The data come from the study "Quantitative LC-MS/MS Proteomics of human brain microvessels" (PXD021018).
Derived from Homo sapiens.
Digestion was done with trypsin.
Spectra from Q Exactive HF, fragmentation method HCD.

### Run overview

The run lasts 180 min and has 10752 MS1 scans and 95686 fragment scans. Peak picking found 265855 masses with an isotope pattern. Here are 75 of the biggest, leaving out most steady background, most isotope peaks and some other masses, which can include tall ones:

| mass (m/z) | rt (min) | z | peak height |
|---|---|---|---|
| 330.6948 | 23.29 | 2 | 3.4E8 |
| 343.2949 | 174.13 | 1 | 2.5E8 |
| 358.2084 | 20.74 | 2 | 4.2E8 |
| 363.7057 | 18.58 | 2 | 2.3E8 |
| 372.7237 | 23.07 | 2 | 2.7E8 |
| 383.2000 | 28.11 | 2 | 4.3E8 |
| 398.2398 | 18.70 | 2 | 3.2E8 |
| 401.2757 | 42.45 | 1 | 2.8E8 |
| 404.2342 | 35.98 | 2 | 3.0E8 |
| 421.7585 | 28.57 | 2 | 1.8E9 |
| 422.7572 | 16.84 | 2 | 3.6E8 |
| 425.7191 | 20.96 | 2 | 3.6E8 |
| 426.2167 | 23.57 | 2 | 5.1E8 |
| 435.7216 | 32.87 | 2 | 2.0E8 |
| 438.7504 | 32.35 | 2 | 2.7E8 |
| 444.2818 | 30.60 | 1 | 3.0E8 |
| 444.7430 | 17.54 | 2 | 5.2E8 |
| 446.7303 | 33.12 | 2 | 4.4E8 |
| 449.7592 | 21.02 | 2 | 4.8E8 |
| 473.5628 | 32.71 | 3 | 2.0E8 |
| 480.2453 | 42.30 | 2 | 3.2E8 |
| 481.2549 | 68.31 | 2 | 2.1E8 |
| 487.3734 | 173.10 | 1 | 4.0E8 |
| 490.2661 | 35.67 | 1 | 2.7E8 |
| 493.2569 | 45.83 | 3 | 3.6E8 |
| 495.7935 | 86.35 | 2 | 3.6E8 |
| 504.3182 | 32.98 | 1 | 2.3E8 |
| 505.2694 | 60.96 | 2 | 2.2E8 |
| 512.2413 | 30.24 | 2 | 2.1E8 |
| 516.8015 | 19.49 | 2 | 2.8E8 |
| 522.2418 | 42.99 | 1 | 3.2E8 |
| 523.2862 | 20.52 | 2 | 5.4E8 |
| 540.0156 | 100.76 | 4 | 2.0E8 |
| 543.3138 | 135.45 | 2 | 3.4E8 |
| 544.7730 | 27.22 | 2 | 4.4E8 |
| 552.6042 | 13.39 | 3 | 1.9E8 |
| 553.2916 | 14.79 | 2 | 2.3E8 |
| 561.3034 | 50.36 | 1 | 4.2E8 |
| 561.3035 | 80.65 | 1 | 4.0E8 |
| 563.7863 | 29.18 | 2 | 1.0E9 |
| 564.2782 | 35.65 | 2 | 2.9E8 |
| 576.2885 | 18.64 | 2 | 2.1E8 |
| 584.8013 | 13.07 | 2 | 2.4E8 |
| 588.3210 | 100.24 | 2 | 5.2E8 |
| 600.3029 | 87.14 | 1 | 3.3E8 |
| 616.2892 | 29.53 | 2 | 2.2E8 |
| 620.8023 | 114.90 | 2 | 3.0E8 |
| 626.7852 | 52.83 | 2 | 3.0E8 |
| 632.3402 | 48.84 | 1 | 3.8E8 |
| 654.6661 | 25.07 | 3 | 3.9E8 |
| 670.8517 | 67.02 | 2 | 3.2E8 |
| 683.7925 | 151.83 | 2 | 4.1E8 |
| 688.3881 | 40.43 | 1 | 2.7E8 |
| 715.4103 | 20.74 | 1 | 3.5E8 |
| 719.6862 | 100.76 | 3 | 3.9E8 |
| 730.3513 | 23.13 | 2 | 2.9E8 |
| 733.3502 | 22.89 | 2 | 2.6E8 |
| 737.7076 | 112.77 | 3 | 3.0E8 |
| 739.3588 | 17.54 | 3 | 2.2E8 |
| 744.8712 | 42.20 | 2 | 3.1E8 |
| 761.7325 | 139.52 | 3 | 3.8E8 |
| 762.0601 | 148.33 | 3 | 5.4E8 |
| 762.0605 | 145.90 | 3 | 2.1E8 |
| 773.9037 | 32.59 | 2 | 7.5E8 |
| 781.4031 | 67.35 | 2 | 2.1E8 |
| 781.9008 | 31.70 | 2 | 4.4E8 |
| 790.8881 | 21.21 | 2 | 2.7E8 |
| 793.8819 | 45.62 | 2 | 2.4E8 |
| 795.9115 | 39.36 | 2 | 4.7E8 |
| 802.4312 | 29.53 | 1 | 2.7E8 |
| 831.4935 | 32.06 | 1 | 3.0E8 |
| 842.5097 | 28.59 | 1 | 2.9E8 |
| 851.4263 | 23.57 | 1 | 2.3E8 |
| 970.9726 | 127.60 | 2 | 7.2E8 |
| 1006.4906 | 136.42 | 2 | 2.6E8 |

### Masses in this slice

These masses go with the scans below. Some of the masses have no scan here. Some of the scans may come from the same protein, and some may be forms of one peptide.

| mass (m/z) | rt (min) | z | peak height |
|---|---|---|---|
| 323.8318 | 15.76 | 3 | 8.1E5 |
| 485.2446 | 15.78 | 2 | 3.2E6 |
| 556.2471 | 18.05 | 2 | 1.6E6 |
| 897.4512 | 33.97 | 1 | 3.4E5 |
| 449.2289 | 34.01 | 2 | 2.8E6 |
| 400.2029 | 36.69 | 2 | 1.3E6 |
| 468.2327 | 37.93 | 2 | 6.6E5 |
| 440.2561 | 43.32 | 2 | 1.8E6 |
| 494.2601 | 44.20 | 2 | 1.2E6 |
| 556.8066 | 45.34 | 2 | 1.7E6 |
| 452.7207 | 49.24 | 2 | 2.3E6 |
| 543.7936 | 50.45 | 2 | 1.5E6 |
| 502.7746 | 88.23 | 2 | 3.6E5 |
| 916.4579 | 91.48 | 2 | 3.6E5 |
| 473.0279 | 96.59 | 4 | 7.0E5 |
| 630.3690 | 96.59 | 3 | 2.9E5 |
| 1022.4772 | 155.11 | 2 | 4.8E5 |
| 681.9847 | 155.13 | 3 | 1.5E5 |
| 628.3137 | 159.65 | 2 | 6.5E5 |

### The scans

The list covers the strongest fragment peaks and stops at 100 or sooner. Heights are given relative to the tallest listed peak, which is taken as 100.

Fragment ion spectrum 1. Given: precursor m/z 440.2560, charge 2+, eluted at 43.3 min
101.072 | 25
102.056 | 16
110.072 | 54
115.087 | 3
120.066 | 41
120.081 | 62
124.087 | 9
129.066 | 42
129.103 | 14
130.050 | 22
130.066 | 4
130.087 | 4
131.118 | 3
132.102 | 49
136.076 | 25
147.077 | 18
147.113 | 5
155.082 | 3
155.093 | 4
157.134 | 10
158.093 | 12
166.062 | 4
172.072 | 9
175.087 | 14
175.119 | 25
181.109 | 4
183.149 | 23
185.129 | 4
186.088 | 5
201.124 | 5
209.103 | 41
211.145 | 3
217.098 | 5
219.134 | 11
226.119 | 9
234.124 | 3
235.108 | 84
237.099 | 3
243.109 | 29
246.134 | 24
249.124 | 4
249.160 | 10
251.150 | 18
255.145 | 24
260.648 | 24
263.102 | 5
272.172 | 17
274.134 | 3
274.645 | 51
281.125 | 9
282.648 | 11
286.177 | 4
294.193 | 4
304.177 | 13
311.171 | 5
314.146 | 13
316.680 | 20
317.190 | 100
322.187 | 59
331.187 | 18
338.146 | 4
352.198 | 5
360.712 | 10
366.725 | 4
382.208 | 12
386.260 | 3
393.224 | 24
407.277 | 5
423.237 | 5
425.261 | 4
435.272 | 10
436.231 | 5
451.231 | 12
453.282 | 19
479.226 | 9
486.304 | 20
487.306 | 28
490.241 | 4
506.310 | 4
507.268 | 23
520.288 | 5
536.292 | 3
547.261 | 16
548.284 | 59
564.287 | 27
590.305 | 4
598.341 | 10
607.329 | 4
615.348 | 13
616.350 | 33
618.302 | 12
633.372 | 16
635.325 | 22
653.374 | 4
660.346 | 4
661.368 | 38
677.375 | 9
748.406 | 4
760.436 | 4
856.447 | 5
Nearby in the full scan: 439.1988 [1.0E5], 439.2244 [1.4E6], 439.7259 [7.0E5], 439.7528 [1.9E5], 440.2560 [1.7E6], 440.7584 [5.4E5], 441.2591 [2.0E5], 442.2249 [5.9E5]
Putative IDs:
#1 AGNAIHAIL: firm
Protein: Carnitine O-palmitoyltransferase 1, liver isoform (CPT1A, P50416)
Assigned peaks: y1 132.102; y4 453.282; b2 129.066; b3 243.109; b4 314.146; b6 564.287; b6++ 282.648; b7 635.325; b8 748.406; y4-H2O 435.272; b6-NH3 547.261; b6-NH3++ 274.134; b7-NH3 618.302; a2 101.072; a6 536.292; a7 607.329; imm. H 110.072

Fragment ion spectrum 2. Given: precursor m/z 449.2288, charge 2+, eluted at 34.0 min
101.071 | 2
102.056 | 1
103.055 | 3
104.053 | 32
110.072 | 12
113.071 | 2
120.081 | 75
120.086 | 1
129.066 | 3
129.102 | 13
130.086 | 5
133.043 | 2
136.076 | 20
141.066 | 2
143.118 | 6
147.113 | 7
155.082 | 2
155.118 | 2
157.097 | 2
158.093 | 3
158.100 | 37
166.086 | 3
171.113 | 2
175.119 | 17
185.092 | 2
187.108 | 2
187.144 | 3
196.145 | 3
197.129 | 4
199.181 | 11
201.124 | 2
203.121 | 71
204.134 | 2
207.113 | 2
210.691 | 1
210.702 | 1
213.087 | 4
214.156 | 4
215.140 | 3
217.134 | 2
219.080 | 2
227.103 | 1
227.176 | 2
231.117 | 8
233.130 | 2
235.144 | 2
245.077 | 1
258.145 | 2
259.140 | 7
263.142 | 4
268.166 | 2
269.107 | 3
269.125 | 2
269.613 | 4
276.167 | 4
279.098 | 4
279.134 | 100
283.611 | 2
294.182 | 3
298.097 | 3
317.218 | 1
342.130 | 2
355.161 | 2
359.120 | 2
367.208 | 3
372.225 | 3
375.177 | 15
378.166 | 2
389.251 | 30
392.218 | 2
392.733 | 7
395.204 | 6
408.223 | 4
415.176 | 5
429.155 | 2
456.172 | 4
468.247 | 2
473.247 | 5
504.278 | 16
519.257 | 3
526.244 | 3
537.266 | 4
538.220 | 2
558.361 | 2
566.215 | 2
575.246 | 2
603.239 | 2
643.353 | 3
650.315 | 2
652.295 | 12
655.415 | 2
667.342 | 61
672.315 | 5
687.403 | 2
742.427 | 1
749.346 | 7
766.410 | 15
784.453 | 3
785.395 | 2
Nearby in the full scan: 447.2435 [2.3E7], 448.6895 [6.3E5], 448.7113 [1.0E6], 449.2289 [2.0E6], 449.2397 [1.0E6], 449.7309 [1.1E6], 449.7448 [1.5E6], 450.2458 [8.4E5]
Putative IDs:
#1 MVYDITR: firm
Protein: Ras-related protein Rab-14 (RAB14, P61106)
Assigned peaks: y1 175.119; y2 276.167; y3 389.251; y4 504.278; y5 667.342; y6 766.410; b2 231.117; y1-NH3 158.093; y2-NH3 259.140; y3-NH3 372.225; y5-NH3 650.315; a2 203.121; int VYD 378.166; imm. M 104.053; imm. Y 136.076

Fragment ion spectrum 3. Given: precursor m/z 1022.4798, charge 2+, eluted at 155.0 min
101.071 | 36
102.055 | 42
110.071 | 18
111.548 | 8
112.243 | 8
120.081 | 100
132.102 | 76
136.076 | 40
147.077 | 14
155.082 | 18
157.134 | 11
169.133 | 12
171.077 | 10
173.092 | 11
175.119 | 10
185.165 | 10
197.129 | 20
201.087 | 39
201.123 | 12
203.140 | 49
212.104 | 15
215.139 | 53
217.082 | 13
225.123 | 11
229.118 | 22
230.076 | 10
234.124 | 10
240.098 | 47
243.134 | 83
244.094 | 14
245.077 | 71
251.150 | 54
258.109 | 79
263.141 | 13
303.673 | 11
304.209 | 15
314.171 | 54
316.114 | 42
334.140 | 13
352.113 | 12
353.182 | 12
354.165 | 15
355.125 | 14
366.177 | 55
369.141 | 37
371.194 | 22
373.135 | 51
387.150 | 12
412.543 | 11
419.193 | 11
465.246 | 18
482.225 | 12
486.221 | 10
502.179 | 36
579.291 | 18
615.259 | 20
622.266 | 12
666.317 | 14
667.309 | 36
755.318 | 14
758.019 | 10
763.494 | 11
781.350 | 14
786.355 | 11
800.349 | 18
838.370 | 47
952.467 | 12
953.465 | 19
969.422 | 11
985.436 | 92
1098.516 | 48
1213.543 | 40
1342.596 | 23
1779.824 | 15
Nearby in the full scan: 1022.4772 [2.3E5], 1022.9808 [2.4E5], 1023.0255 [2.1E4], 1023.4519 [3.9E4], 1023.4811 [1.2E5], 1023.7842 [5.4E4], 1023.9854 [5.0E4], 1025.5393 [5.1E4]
Putative IDs:
#1 LHDVNSDGFLDEQELEAL: firm
Protein: Nucleobindin-2 (NUCB2, P80303)
Assigned peaks: y1 132.102; y2 203.140; b2 251.150; b3 366.177; b4 465.246; b5 579.291; b6 666.317; b7 781.350; b8 838.370; b9 985.436; b10 1098.516; b11 1213.543; b12 1342.596; b14++ 800.349; y3-H2O 314.171; int QEL-H2O 353.182; int DEQ-H2O 355.125; int EQE-H2O 369.141; int QEL 371.194; int DEQ 373.135; int EQE 387.150; int LDEQ 486.221; int DEQE 502.179; imm. Q 101.071; imm. E 102.055; imm. H 110.071; imm. F 120.081

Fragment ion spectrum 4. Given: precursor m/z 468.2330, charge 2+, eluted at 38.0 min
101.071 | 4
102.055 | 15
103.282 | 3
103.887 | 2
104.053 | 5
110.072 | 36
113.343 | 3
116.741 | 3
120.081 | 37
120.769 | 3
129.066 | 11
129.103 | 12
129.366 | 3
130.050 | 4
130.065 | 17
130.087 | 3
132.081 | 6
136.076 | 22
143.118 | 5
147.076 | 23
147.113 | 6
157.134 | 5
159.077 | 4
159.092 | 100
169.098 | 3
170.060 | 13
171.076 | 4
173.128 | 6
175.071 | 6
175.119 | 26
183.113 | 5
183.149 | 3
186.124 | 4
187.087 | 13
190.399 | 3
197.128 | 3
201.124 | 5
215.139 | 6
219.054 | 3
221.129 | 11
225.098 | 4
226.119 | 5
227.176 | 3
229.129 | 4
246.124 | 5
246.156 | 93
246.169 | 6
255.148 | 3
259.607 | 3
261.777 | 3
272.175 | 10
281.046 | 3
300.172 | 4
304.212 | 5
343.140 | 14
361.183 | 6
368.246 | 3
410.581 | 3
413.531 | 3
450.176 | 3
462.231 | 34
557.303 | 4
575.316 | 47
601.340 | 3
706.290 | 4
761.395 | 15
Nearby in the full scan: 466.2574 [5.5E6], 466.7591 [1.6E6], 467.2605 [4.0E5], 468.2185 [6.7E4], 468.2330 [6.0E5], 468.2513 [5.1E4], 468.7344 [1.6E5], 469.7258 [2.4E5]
Putative IDs:
#1 SSWLTDAR: firm
Protein: Ras-related protein Rab-14 (RAB14, P61106)
Assigned peaks: y1 175.119; y2 246.156; y3 361.183; y4 462.231; y5 575.316; y6 761.395; b2 175.071; y2-NH3 229.129; y5-H2O 557.303; b3-H2O 343.140; a2 147.076; int LT-H2O 197.128; int LT 215.139; int WL-CO 272.175; int WL 300.172; imm. W 159.092

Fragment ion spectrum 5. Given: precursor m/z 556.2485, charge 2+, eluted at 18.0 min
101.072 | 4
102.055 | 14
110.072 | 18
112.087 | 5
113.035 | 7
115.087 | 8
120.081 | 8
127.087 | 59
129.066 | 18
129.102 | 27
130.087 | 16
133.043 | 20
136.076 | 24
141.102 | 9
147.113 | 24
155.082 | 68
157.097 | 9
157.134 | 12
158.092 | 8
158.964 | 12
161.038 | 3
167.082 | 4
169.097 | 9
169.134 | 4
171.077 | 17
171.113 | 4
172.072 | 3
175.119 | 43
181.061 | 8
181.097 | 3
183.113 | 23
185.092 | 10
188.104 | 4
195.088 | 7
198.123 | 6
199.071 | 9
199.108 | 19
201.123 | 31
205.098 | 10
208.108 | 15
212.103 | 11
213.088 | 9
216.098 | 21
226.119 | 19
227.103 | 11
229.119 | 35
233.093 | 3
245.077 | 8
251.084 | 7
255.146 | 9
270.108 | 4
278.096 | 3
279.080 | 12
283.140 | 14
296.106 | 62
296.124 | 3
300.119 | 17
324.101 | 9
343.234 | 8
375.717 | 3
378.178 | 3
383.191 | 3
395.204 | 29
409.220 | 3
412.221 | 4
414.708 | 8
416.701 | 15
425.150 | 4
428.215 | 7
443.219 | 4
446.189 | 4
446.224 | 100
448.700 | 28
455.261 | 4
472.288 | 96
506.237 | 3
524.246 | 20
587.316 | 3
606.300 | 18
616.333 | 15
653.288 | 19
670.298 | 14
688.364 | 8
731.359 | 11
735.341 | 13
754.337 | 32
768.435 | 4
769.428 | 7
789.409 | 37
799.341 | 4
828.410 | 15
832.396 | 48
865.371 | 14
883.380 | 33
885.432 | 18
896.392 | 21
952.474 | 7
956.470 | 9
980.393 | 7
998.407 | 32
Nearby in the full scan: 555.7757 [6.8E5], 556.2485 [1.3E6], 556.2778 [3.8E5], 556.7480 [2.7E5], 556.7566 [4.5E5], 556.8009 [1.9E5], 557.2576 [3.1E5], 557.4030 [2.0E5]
Putative IDs:
#1 LDETEEGYR: firm
Protein: Carnitine O-palmitoyltransferase 1, liver isoform (CPT1A, P50416)
Assigned peaks: y1 175.119; y3 395.204; y4 524.246; y5 653.288; y6 754.337; y7 883.380; y8 998.407; b2 229.119; y1-NH3 158.092; y3-NH3 378.178; y4-H2O 506.237; y7-H2O 865.371; y8-H2O 980.393; a2 201.123; imm. E 102.055; imm. R-NH3 112.087; imm. Y 136.076

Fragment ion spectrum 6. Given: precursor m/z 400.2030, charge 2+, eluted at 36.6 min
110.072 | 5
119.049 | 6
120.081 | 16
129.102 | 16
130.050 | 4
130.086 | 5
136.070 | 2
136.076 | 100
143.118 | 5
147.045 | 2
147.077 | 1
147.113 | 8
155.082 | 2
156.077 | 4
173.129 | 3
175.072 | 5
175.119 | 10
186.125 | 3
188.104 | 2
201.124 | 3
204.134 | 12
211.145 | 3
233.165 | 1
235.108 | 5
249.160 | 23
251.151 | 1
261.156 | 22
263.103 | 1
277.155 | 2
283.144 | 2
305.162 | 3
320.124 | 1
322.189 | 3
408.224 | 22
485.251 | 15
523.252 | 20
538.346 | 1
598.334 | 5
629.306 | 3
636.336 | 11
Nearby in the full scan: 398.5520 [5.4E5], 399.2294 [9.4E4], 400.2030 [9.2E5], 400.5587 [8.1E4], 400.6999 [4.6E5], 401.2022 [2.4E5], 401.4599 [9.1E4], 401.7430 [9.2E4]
Putative IDs:
#1 YLDFGGK: firm
Protein: Beta-1-syntrophin (SNTB1, Q13884) (or a close relative)
Assigned peaks: y1 147.113; y2 204.134; y3 261.156; y4 408.224; y5 523.252; y6 636.336; b2 277.155; y1-H2O 129.102; y1-NH3 130.086; y2-H2O 186.125; a2 249.160; int DF-CO 235.108; int DF 263.103; int DFG 320.124; imm. F 120.081; imm. Y 136.076

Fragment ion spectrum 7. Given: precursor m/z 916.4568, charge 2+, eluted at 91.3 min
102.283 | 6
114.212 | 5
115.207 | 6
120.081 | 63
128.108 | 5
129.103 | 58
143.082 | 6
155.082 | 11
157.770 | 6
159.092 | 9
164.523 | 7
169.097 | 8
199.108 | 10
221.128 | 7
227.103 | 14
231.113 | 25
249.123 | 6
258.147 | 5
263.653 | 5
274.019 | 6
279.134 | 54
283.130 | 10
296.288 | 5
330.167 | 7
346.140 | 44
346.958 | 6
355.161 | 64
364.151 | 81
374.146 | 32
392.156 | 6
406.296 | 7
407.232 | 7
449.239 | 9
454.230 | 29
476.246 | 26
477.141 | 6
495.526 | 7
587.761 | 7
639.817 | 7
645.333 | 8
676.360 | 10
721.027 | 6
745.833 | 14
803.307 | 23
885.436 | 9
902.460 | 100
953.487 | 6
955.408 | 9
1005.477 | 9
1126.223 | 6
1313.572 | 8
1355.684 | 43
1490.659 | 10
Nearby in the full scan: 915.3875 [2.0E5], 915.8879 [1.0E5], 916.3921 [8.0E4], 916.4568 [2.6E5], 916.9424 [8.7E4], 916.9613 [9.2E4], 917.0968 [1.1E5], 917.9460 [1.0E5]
Putative IDs:
#1 FTDLPEQVPESISNQK: good
Protein: Beta-1-syntrophin (SNTB1, Q13884)
Assigned peaks: y4 476.246; y6 676.360; y8 902.460; y12 1355.684; b2 249.123; b3 364.151; y1-H2O 129.103; y2-NH3 258.147; y8-NH3 885.436; b2-H2O 231.113; b3-H2O 346.140; a2 221.128; int PE-CO 199.108; int PE 227.103; int TDL 330.167; int PEQ 355.161; int PEQV 454.230; imm. F 120.081

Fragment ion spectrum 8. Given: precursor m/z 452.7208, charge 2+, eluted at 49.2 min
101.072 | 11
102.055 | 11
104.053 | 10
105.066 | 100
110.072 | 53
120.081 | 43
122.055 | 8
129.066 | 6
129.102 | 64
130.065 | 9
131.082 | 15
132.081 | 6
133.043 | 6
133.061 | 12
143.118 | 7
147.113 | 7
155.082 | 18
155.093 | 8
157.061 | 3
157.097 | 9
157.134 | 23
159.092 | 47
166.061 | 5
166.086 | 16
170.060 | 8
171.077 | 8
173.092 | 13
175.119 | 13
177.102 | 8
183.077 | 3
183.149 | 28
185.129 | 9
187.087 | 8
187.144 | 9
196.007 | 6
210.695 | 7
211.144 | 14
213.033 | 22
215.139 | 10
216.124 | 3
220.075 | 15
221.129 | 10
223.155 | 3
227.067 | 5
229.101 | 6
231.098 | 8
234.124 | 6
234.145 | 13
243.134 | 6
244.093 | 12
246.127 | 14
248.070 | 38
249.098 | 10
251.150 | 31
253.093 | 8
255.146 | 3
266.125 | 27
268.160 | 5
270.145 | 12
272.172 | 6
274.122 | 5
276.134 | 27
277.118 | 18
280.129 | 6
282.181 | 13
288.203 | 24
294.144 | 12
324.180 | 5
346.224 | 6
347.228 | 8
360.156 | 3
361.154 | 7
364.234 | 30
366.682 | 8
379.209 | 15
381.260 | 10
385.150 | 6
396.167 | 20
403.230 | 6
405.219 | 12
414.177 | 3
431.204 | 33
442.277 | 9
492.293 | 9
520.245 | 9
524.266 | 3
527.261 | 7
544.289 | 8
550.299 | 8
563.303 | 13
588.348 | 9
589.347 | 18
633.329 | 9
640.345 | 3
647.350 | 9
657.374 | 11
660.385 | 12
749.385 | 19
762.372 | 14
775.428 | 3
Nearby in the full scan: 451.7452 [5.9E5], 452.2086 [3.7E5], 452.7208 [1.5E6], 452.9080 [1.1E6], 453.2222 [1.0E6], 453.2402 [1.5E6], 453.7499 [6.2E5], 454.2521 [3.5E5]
Putative IDs:
#1 SC(cam)LLHQF: fair
Protein: Ras-related protein Rab-14 (RAB14, P61106) (or a close relative), if the peptide is right
Assigned peaks: y1 166.086; y2 294.144; y3 431.204; y4 544.289; y5 657.374; b2 248.070; b3 361.154; y2-H2O 276.134; y2-NH3 277.118; y3-NH3 414.177; y4-NH3 527.261; y5-NH3 640.345; a2 220.075; imm. Q 101.072; imm. H 110.072; imm. F 120.081; imm. C(cam) 133.043

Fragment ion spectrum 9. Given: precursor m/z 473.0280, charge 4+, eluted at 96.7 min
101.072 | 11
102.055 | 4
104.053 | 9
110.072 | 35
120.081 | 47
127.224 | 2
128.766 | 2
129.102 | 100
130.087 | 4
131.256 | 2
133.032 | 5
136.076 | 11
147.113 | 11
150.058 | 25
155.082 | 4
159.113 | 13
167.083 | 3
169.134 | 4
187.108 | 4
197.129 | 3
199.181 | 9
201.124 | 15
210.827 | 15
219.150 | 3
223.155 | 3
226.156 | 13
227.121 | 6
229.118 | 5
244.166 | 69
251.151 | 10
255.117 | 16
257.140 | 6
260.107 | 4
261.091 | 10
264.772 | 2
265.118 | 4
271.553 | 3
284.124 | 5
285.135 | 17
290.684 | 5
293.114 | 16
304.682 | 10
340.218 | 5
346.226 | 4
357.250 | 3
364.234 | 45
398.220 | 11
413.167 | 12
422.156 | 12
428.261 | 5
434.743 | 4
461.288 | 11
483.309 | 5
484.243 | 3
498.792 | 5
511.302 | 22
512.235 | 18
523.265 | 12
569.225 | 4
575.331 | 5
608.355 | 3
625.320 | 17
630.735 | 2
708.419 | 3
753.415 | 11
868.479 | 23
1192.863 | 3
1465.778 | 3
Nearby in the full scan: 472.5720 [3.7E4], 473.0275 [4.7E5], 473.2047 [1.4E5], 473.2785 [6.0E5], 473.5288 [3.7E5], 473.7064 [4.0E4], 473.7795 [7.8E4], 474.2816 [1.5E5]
Putative IDs:
#1 LIHFPVSVKPGEEVIPK: firm
Protein: Aldo-keto reductase family 1 member C1 (AKR1C1, Q04828) (or a close relative)
Assigned peaks: y1 147.113; y2 244.166; y3 357.250; y8 868.479; y8++ 434.743; y9++ 498.792; b3 364.234; b4 511.302; b5 608.355; b5++ 304.682; y1-H2O 129.102; y1-NH3 130.087; y2-H2O 226.156; y7-H2O 753.415; b3-H2O 346.226; a2 199.181; a4 483.309; int PGE 284.124; int IHF 398.220; int PGEE 413.167; int PGEEV 512.235; int PGEEVI 625.320; imm. E 102.055; imm. H 110.072; imm. F 120.081

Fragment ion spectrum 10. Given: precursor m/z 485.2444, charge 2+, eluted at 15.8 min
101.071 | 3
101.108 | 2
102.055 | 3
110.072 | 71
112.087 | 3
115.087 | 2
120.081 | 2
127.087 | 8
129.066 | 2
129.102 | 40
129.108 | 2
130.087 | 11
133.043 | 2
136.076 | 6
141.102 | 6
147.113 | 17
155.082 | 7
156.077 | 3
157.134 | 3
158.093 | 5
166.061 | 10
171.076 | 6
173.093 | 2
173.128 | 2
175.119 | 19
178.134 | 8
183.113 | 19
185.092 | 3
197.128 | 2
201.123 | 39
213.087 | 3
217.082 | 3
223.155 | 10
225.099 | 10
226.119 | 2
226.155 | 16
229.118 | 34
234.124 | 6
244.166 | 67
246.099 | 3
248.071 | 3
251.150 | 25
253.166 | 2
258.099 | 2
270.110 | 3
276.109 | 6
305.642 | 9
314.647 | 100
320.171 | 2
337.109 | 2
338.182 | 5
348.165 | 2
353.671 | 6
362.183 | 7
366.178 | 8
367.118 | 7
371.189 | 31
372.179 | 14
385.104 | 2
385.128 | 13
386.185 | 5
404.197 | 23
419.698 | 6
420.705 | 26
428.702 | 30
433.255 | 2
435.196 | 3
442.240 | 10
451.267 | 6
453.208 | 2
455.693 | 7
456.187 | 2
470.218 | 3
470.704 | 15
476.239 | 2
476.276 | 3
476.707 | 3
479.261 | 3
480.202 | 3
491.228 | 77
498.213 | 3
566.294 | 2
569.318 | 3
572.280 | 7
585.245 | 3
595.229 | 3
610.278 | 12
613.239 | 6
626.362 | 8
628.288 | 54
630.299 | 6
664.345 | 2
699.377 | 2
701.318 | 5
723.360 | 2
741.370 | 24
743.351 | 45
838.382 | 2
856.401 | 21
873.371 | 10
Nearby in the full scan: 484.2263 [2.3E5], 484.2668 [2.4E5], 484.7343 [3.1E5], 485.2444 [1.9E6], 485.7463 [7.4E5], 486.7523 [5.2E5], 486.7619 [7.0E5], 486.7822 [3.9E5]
Putative IDs:
#1 LDLHSC(cam)PK: firm
Protein: Beta-1-syntrophin (SNTB1, Q13884) (or a close relative)
Assigned peaks: y1 147.113; y2 244.166; y3 404.197; y4 491.228; y5 628.288; y5++ 314.647; y6 741.370; y6++ 371.189; y7 856.401; y7++ 428.702; b2 229.118; b4 479.261; b5 566.294; y1-H2O 129.102; y1-NH3 130.087; y2-H2O 226.155; y3-H2O 386.185; y5-H2O 610.278; y5-H2O++ 305.642; y6-H2O 723.360; y6-H2O++ 362.183; y7-H2O 838.382; y7-H2O++ 419.698; a2 201.123; a4 451.267; parent-H2O++ 476.239; int LH-CO 223.155; int HS 225.099; int SC(cam) 248.071; int LH 251.150; int LHS-H2O 320.171; int LHS 338.182; int DLH 366.178; int HSC(cam)-H2O 367.118; int HSC(cam) 385.128; int DLHS 453.208; int LHSC(cam) 498.213; imm. K 101.108; imm. H 110.072; imm. C(cam) 133.043

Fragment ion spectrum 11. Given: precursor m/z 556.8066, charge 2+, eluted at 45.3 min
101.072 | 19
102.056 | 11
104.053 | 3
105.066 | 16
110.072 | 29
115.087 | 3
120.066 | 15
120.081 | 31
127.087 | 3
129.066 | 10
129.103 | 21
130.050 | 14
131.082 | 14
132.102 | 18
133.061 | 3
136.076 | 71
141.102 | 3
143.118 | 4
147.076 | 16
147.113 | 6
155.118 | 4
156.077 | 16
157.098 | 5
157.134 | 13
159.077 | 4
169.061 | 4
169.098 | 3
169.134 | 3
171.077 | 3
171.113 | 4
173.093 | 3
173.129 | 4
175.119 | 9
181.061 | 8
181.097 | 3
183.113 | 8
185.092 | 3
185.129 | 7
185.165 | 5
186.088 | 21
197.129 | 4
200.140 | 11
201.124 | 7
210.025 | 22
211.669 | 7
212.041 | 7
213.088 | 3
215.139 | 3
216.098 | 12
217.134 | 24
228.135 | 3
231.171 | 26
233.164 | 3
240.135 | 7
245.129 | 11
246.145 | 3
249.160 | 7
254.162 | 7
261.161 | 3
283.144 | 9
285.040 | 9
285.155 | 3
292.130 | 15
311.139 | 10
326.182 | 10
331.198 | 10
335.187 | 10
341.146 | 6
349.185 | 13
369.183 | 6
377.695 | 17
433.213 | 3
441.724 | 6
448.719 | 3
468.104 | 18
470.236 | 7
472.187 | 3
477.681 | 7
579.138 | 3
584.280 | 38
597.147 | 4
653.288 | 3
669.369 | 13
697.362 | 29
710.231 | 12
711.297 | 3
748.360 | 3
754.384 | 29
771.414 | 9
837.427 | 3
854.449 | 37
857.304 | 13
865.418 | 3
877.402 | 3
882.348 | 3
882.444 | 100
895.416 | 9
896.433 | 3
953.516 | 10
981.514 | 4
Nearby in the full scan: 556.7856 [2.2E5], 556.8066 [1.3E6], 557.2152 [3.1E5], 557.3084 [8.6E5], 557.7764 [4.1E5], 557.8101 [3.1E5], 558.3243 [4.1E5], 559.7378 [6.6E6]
Putative IDs:
#1 RPSENLGQVL: firm
Protein: Transmembrane 9 superfamily member 2 (TM9SF2, Q99805)
Assigned peaks: y1 132.102; y2 231.171; b2 254.162; b4 470.236; b5 584.280; b6 697.362; b6++ 349.185; b7 754.384; b7++ 377.695; b8 882.444; b8++ 441.724; b9 981.514; b7-NH3++ 369.183; b8-NH3 865.418; b8-NH3++ 433.213; a6 669.369; a8 854.449; a9 953.516; int NLG 285.155; imm. Q 101.072; imm. E 102.056

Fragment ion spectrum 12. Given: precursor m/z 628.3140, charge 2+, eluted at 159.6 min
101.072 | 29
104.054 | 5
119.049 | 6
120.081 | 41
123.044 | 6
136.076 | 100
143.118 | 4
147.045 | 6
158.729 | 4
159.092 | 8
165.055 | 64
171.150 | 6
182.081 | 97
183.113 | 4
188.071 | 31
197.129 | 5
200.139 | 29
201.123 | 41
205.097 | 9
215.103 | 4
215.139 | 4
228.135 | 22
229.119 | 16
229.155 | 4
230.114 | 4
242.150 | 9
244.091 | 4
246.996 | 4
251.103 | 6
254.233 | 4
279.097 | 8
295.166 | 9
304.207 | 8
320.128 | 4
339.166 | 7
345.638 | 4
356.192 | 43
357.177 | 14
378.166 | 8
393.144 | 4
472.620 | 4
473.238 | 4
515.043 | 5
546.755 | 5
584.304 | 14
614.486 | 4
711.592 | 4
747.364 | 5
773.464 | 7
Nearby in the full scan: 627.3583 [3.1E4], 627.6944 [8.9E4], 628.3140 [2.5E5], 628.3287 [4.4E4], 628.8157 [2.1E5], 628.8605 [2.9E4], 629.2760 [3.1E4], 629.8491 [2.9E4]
Putative IDs:
#1 NLQLDYVDLY: firm
Protein: Aldo-keto reductase family 1 member C1 (AKR1C1, Q04828) (or a close relative)
Assigned peaks: y1 182.081; y2 295.166; b2 228.135; b3 356.192; b5 584.304; b6 747.364; b3-NH3 339.166; a2 200.139; int LD-CO 201.123; int VD 215.103; int LD 229.119; int LQ 242.150; int DY-CO 251.103; int DY 279.097; int QLD 357.177; int DYV 378.166; imm. Q 101.072; imm. Y 136.076

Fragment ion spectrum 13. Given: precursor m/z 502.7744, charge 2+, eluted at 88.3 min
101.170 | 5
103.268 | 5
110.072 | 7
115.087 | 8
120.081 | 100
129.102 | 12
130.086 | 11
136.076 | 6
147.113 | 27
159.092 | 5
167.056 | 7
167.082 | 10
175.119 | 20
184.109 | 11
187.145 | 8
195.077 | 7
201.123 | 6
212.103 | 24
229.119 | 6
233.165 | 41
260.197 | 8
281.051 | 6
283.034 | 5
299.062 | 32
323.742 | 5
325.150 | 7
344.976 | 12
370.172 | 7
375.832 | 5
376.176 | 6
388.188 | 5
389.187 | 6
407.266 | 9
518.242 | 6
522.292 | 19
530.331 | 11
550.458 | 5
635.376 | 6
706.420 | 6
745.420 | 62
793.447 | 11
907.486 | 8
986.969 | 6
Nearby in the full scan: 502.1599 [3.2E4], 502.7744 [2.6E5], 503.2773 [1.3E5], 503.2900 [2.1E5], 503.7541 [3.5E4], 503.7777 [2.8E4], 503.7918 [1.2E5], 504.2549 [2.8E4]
Putative IDs:
#1 PNSALDFLK: firm
Protein: c-Myc-binding protein (MYCBP, Q99417)
Assigned peaks: y1 147.113; y2 260.197; y3 407.266; y4 522.292; y5 635.376; y6 706.420; y7 793.447; y8 907.486; b2 212.103; b4 370.172; y1-H2O 129.102; y1-NH3 130.086; b2-NH3 195.077; a2 184.109; int LD-CO 201.123; int LD 229.119; imm. F 120.081

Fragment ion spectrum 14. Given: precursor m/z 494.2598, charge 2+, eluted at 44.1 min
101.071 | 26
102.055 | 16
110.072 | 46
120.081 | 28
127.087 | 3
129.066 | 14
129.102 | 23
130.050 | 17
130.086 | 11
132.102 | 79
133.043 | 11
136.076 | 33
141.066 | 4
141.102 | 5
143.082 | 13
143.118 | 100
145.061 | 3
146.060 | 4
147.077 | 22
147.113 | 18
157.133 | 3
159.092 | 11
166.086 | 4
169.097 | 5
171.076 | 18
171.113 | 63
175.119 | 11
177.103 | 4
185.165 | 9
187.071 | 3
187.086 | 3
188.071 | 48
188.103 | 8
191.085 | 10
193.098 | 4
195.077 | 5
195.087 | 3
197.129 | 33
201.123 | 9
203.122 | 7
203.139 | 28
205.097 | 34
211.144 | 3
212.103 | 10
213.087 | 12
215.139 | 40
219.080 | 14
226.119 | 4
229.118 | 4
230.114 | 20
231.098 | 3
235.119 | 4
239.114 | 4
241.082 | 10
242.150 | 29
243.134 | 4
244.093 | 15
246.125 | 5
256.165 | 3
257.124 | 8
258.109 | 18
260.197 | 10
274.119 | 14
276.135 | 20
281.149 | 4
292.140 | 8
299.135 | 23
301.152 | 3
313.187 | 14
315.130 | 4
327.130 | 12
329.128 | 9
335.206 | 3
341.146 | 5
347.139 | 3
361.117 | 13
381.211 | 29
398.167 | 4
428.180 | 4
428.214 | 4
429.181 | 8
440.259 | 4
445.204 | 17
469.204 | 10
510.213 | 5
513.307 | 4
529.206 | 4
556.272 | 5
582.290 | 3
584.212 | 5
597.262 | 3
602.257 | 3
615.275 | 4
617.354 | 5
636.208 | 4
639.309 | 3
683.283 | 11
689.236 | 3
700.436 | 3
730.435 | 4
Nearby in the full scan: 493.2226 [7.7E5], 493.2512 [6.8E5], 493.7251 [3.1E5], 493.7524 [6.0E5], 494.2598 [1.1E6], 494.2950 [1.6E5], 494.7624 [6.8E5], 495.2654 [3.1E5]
Putative IDs:
#1 GLAADQTQAL: firm
Protein: Beta-1-syntrophin (SNTB1, Q13884)
Assigned peaks: y1 132.102; y2 203.139; b2 171.113; b3 242.150; b4 313.187; b5 428.214; b6 556.272; b7-H2O 639.309; a2 143.118; int LAA 256.165; int AAD 258.109; int TQA 301.152; int ADQ 315.130; imm. Q 101.071

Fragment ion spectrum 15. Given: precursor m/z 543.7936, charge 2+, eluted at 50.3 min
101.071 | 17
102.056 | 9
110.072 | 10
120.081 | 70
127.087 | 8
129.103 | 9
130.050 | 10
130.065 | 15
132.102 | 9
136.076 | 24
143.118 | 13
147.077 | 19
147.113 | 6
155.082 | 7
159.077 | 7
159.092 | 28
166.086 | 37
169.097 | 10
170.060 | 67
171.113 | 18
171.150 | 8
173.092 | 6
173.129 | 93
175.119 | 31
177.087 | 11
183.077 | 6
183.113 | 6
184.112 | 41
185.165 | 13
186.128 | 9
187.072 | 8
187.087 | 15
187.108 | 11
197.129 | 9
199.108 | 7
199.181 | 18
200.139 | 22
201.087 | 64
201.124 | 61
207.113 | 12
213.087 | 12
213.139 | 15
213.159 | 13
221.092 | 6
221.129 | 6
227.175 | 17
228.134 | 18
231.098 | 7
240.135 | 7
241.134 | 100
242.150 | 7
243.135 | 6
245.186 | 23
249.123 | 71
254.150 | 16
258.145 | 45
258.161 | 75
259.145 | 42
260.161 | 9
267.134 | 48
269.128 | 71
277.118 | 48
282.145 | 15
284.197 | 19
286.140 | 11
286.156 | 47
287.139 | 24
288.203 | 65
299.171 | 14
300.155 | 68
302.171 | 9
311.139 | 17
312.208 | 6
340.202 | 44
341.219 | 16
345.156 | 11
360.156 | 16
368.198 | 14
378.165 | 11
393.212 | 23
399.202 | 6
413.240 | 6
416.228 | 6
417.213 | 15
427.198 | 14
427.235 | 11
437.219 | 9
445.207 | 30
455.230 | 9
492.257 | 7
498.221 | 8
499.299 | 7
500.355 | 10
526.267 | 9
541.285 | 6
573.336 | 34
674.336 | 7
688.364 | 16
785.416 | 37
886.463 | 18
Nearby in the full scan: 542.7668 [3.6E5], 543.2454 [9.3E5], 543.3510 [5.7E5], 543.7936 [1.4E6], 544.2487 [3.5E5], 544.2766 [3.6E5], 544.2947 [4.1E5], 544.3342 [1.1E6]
Putative IDs:
#1 TVTPDGIDLR: firm
Protein: Carnitine O-palmitoyltransferase 1, liver isoform (CPT1A, P50416)
Assigned peaks: y1 175.119; y2 288.203; y5 573.336; y6 688.364; y7 785.416; y7++ 393.212; y8 886.463; b2 201.124; b3 302.171; b2-H2O 183.113; a2 173.129

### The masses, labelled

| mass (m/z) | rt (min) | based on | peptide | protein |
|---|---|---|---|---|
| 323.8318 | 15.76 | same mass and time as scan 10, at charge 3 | LDLHSC(cam)PK | SNTB1 (or a close relative) |
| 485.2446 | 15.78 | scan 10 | LDLHSC(cam)PK | SNTB1 (or a close relative) |
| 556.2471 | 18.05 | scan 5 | LDETEEGYR | CPT1A |
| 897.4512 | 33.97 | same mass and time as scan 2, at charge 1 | MVYDITR | RAB14 |
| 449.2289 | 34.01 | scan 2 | MVYDITR | RAB14 |
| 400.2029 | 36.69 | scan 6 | YLDFGGK | SNTB1 (or a close relative) |
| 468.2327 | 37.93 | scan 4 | SSWLTDAR | RAB14 |
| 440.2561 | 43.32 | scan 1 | AGNAIHAIL | CPT1A |
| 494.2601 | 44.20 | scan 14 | GLAADQTQAL | SNTB1 |
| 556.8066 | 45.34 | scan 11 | RPSENLGQVL | TM9SF2 |
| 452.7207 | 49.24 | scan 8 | SC(cam)LLHQF (uncertain) | RAB14 (or a close relative), if the peptide is right |
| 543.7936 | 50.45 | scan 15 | TVTPDGIDLR | CPT1A |
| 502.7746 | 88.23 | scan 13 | PNSALDFLK | MYCBP |
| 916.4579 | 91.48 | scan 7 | FTDLPEQVPESISNQK | SNTB1 |
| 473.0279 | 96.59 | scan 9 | LIHFPVSVKPGEEVIPK | AKR1C1 (or a close relative) |
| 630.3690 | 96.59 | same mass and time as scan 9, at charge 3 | LIHFPVSVKPGEEVIPK | AKR1C1 (or a close relative) |
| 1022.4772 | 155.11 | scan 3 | LHDVNSDGFLDEQELEAL | NUCB2 |
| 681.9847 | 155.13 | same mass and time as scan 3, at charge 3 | LHDVNSDGFLDEQELEAL | NUCB2 |
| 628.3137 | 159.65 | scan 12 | NLQLDYVDLY | AKR1C1 (or a close relative) |

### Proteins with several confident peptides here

- Scans 1, 5 and 15: 3 peptides of Carnitine O-palmitoyltransferase 1, liver isoform (CPT1A, P50416). These scans cover residues 13-22, 272-280 and 420-428 of its 773 residues.
- Scans 2 and 4: 2 peptides of Ras-related protein Rab-14 (RAB14, P61106). These scans cover residues 89-95 and 103-110 of its 215 residues. Scan 8 may belong here too.
- Scans 6, 7, 10 and 14: 4 peptides of Beta-1-syntrophin (SNTB1, Q13884). These scans cover residues 95-110, 145-154, 498-504 and 510-517 of its 538 residues. 2 of the peptides could also come from a close relative.
- Scans 9 and 12: 2 peptides of Aldo-keto reductase family 1 member C1 (AKR1C1, Q04828). These scans cover residues 105-131 of its 323 residues. Each could also come from a close relative.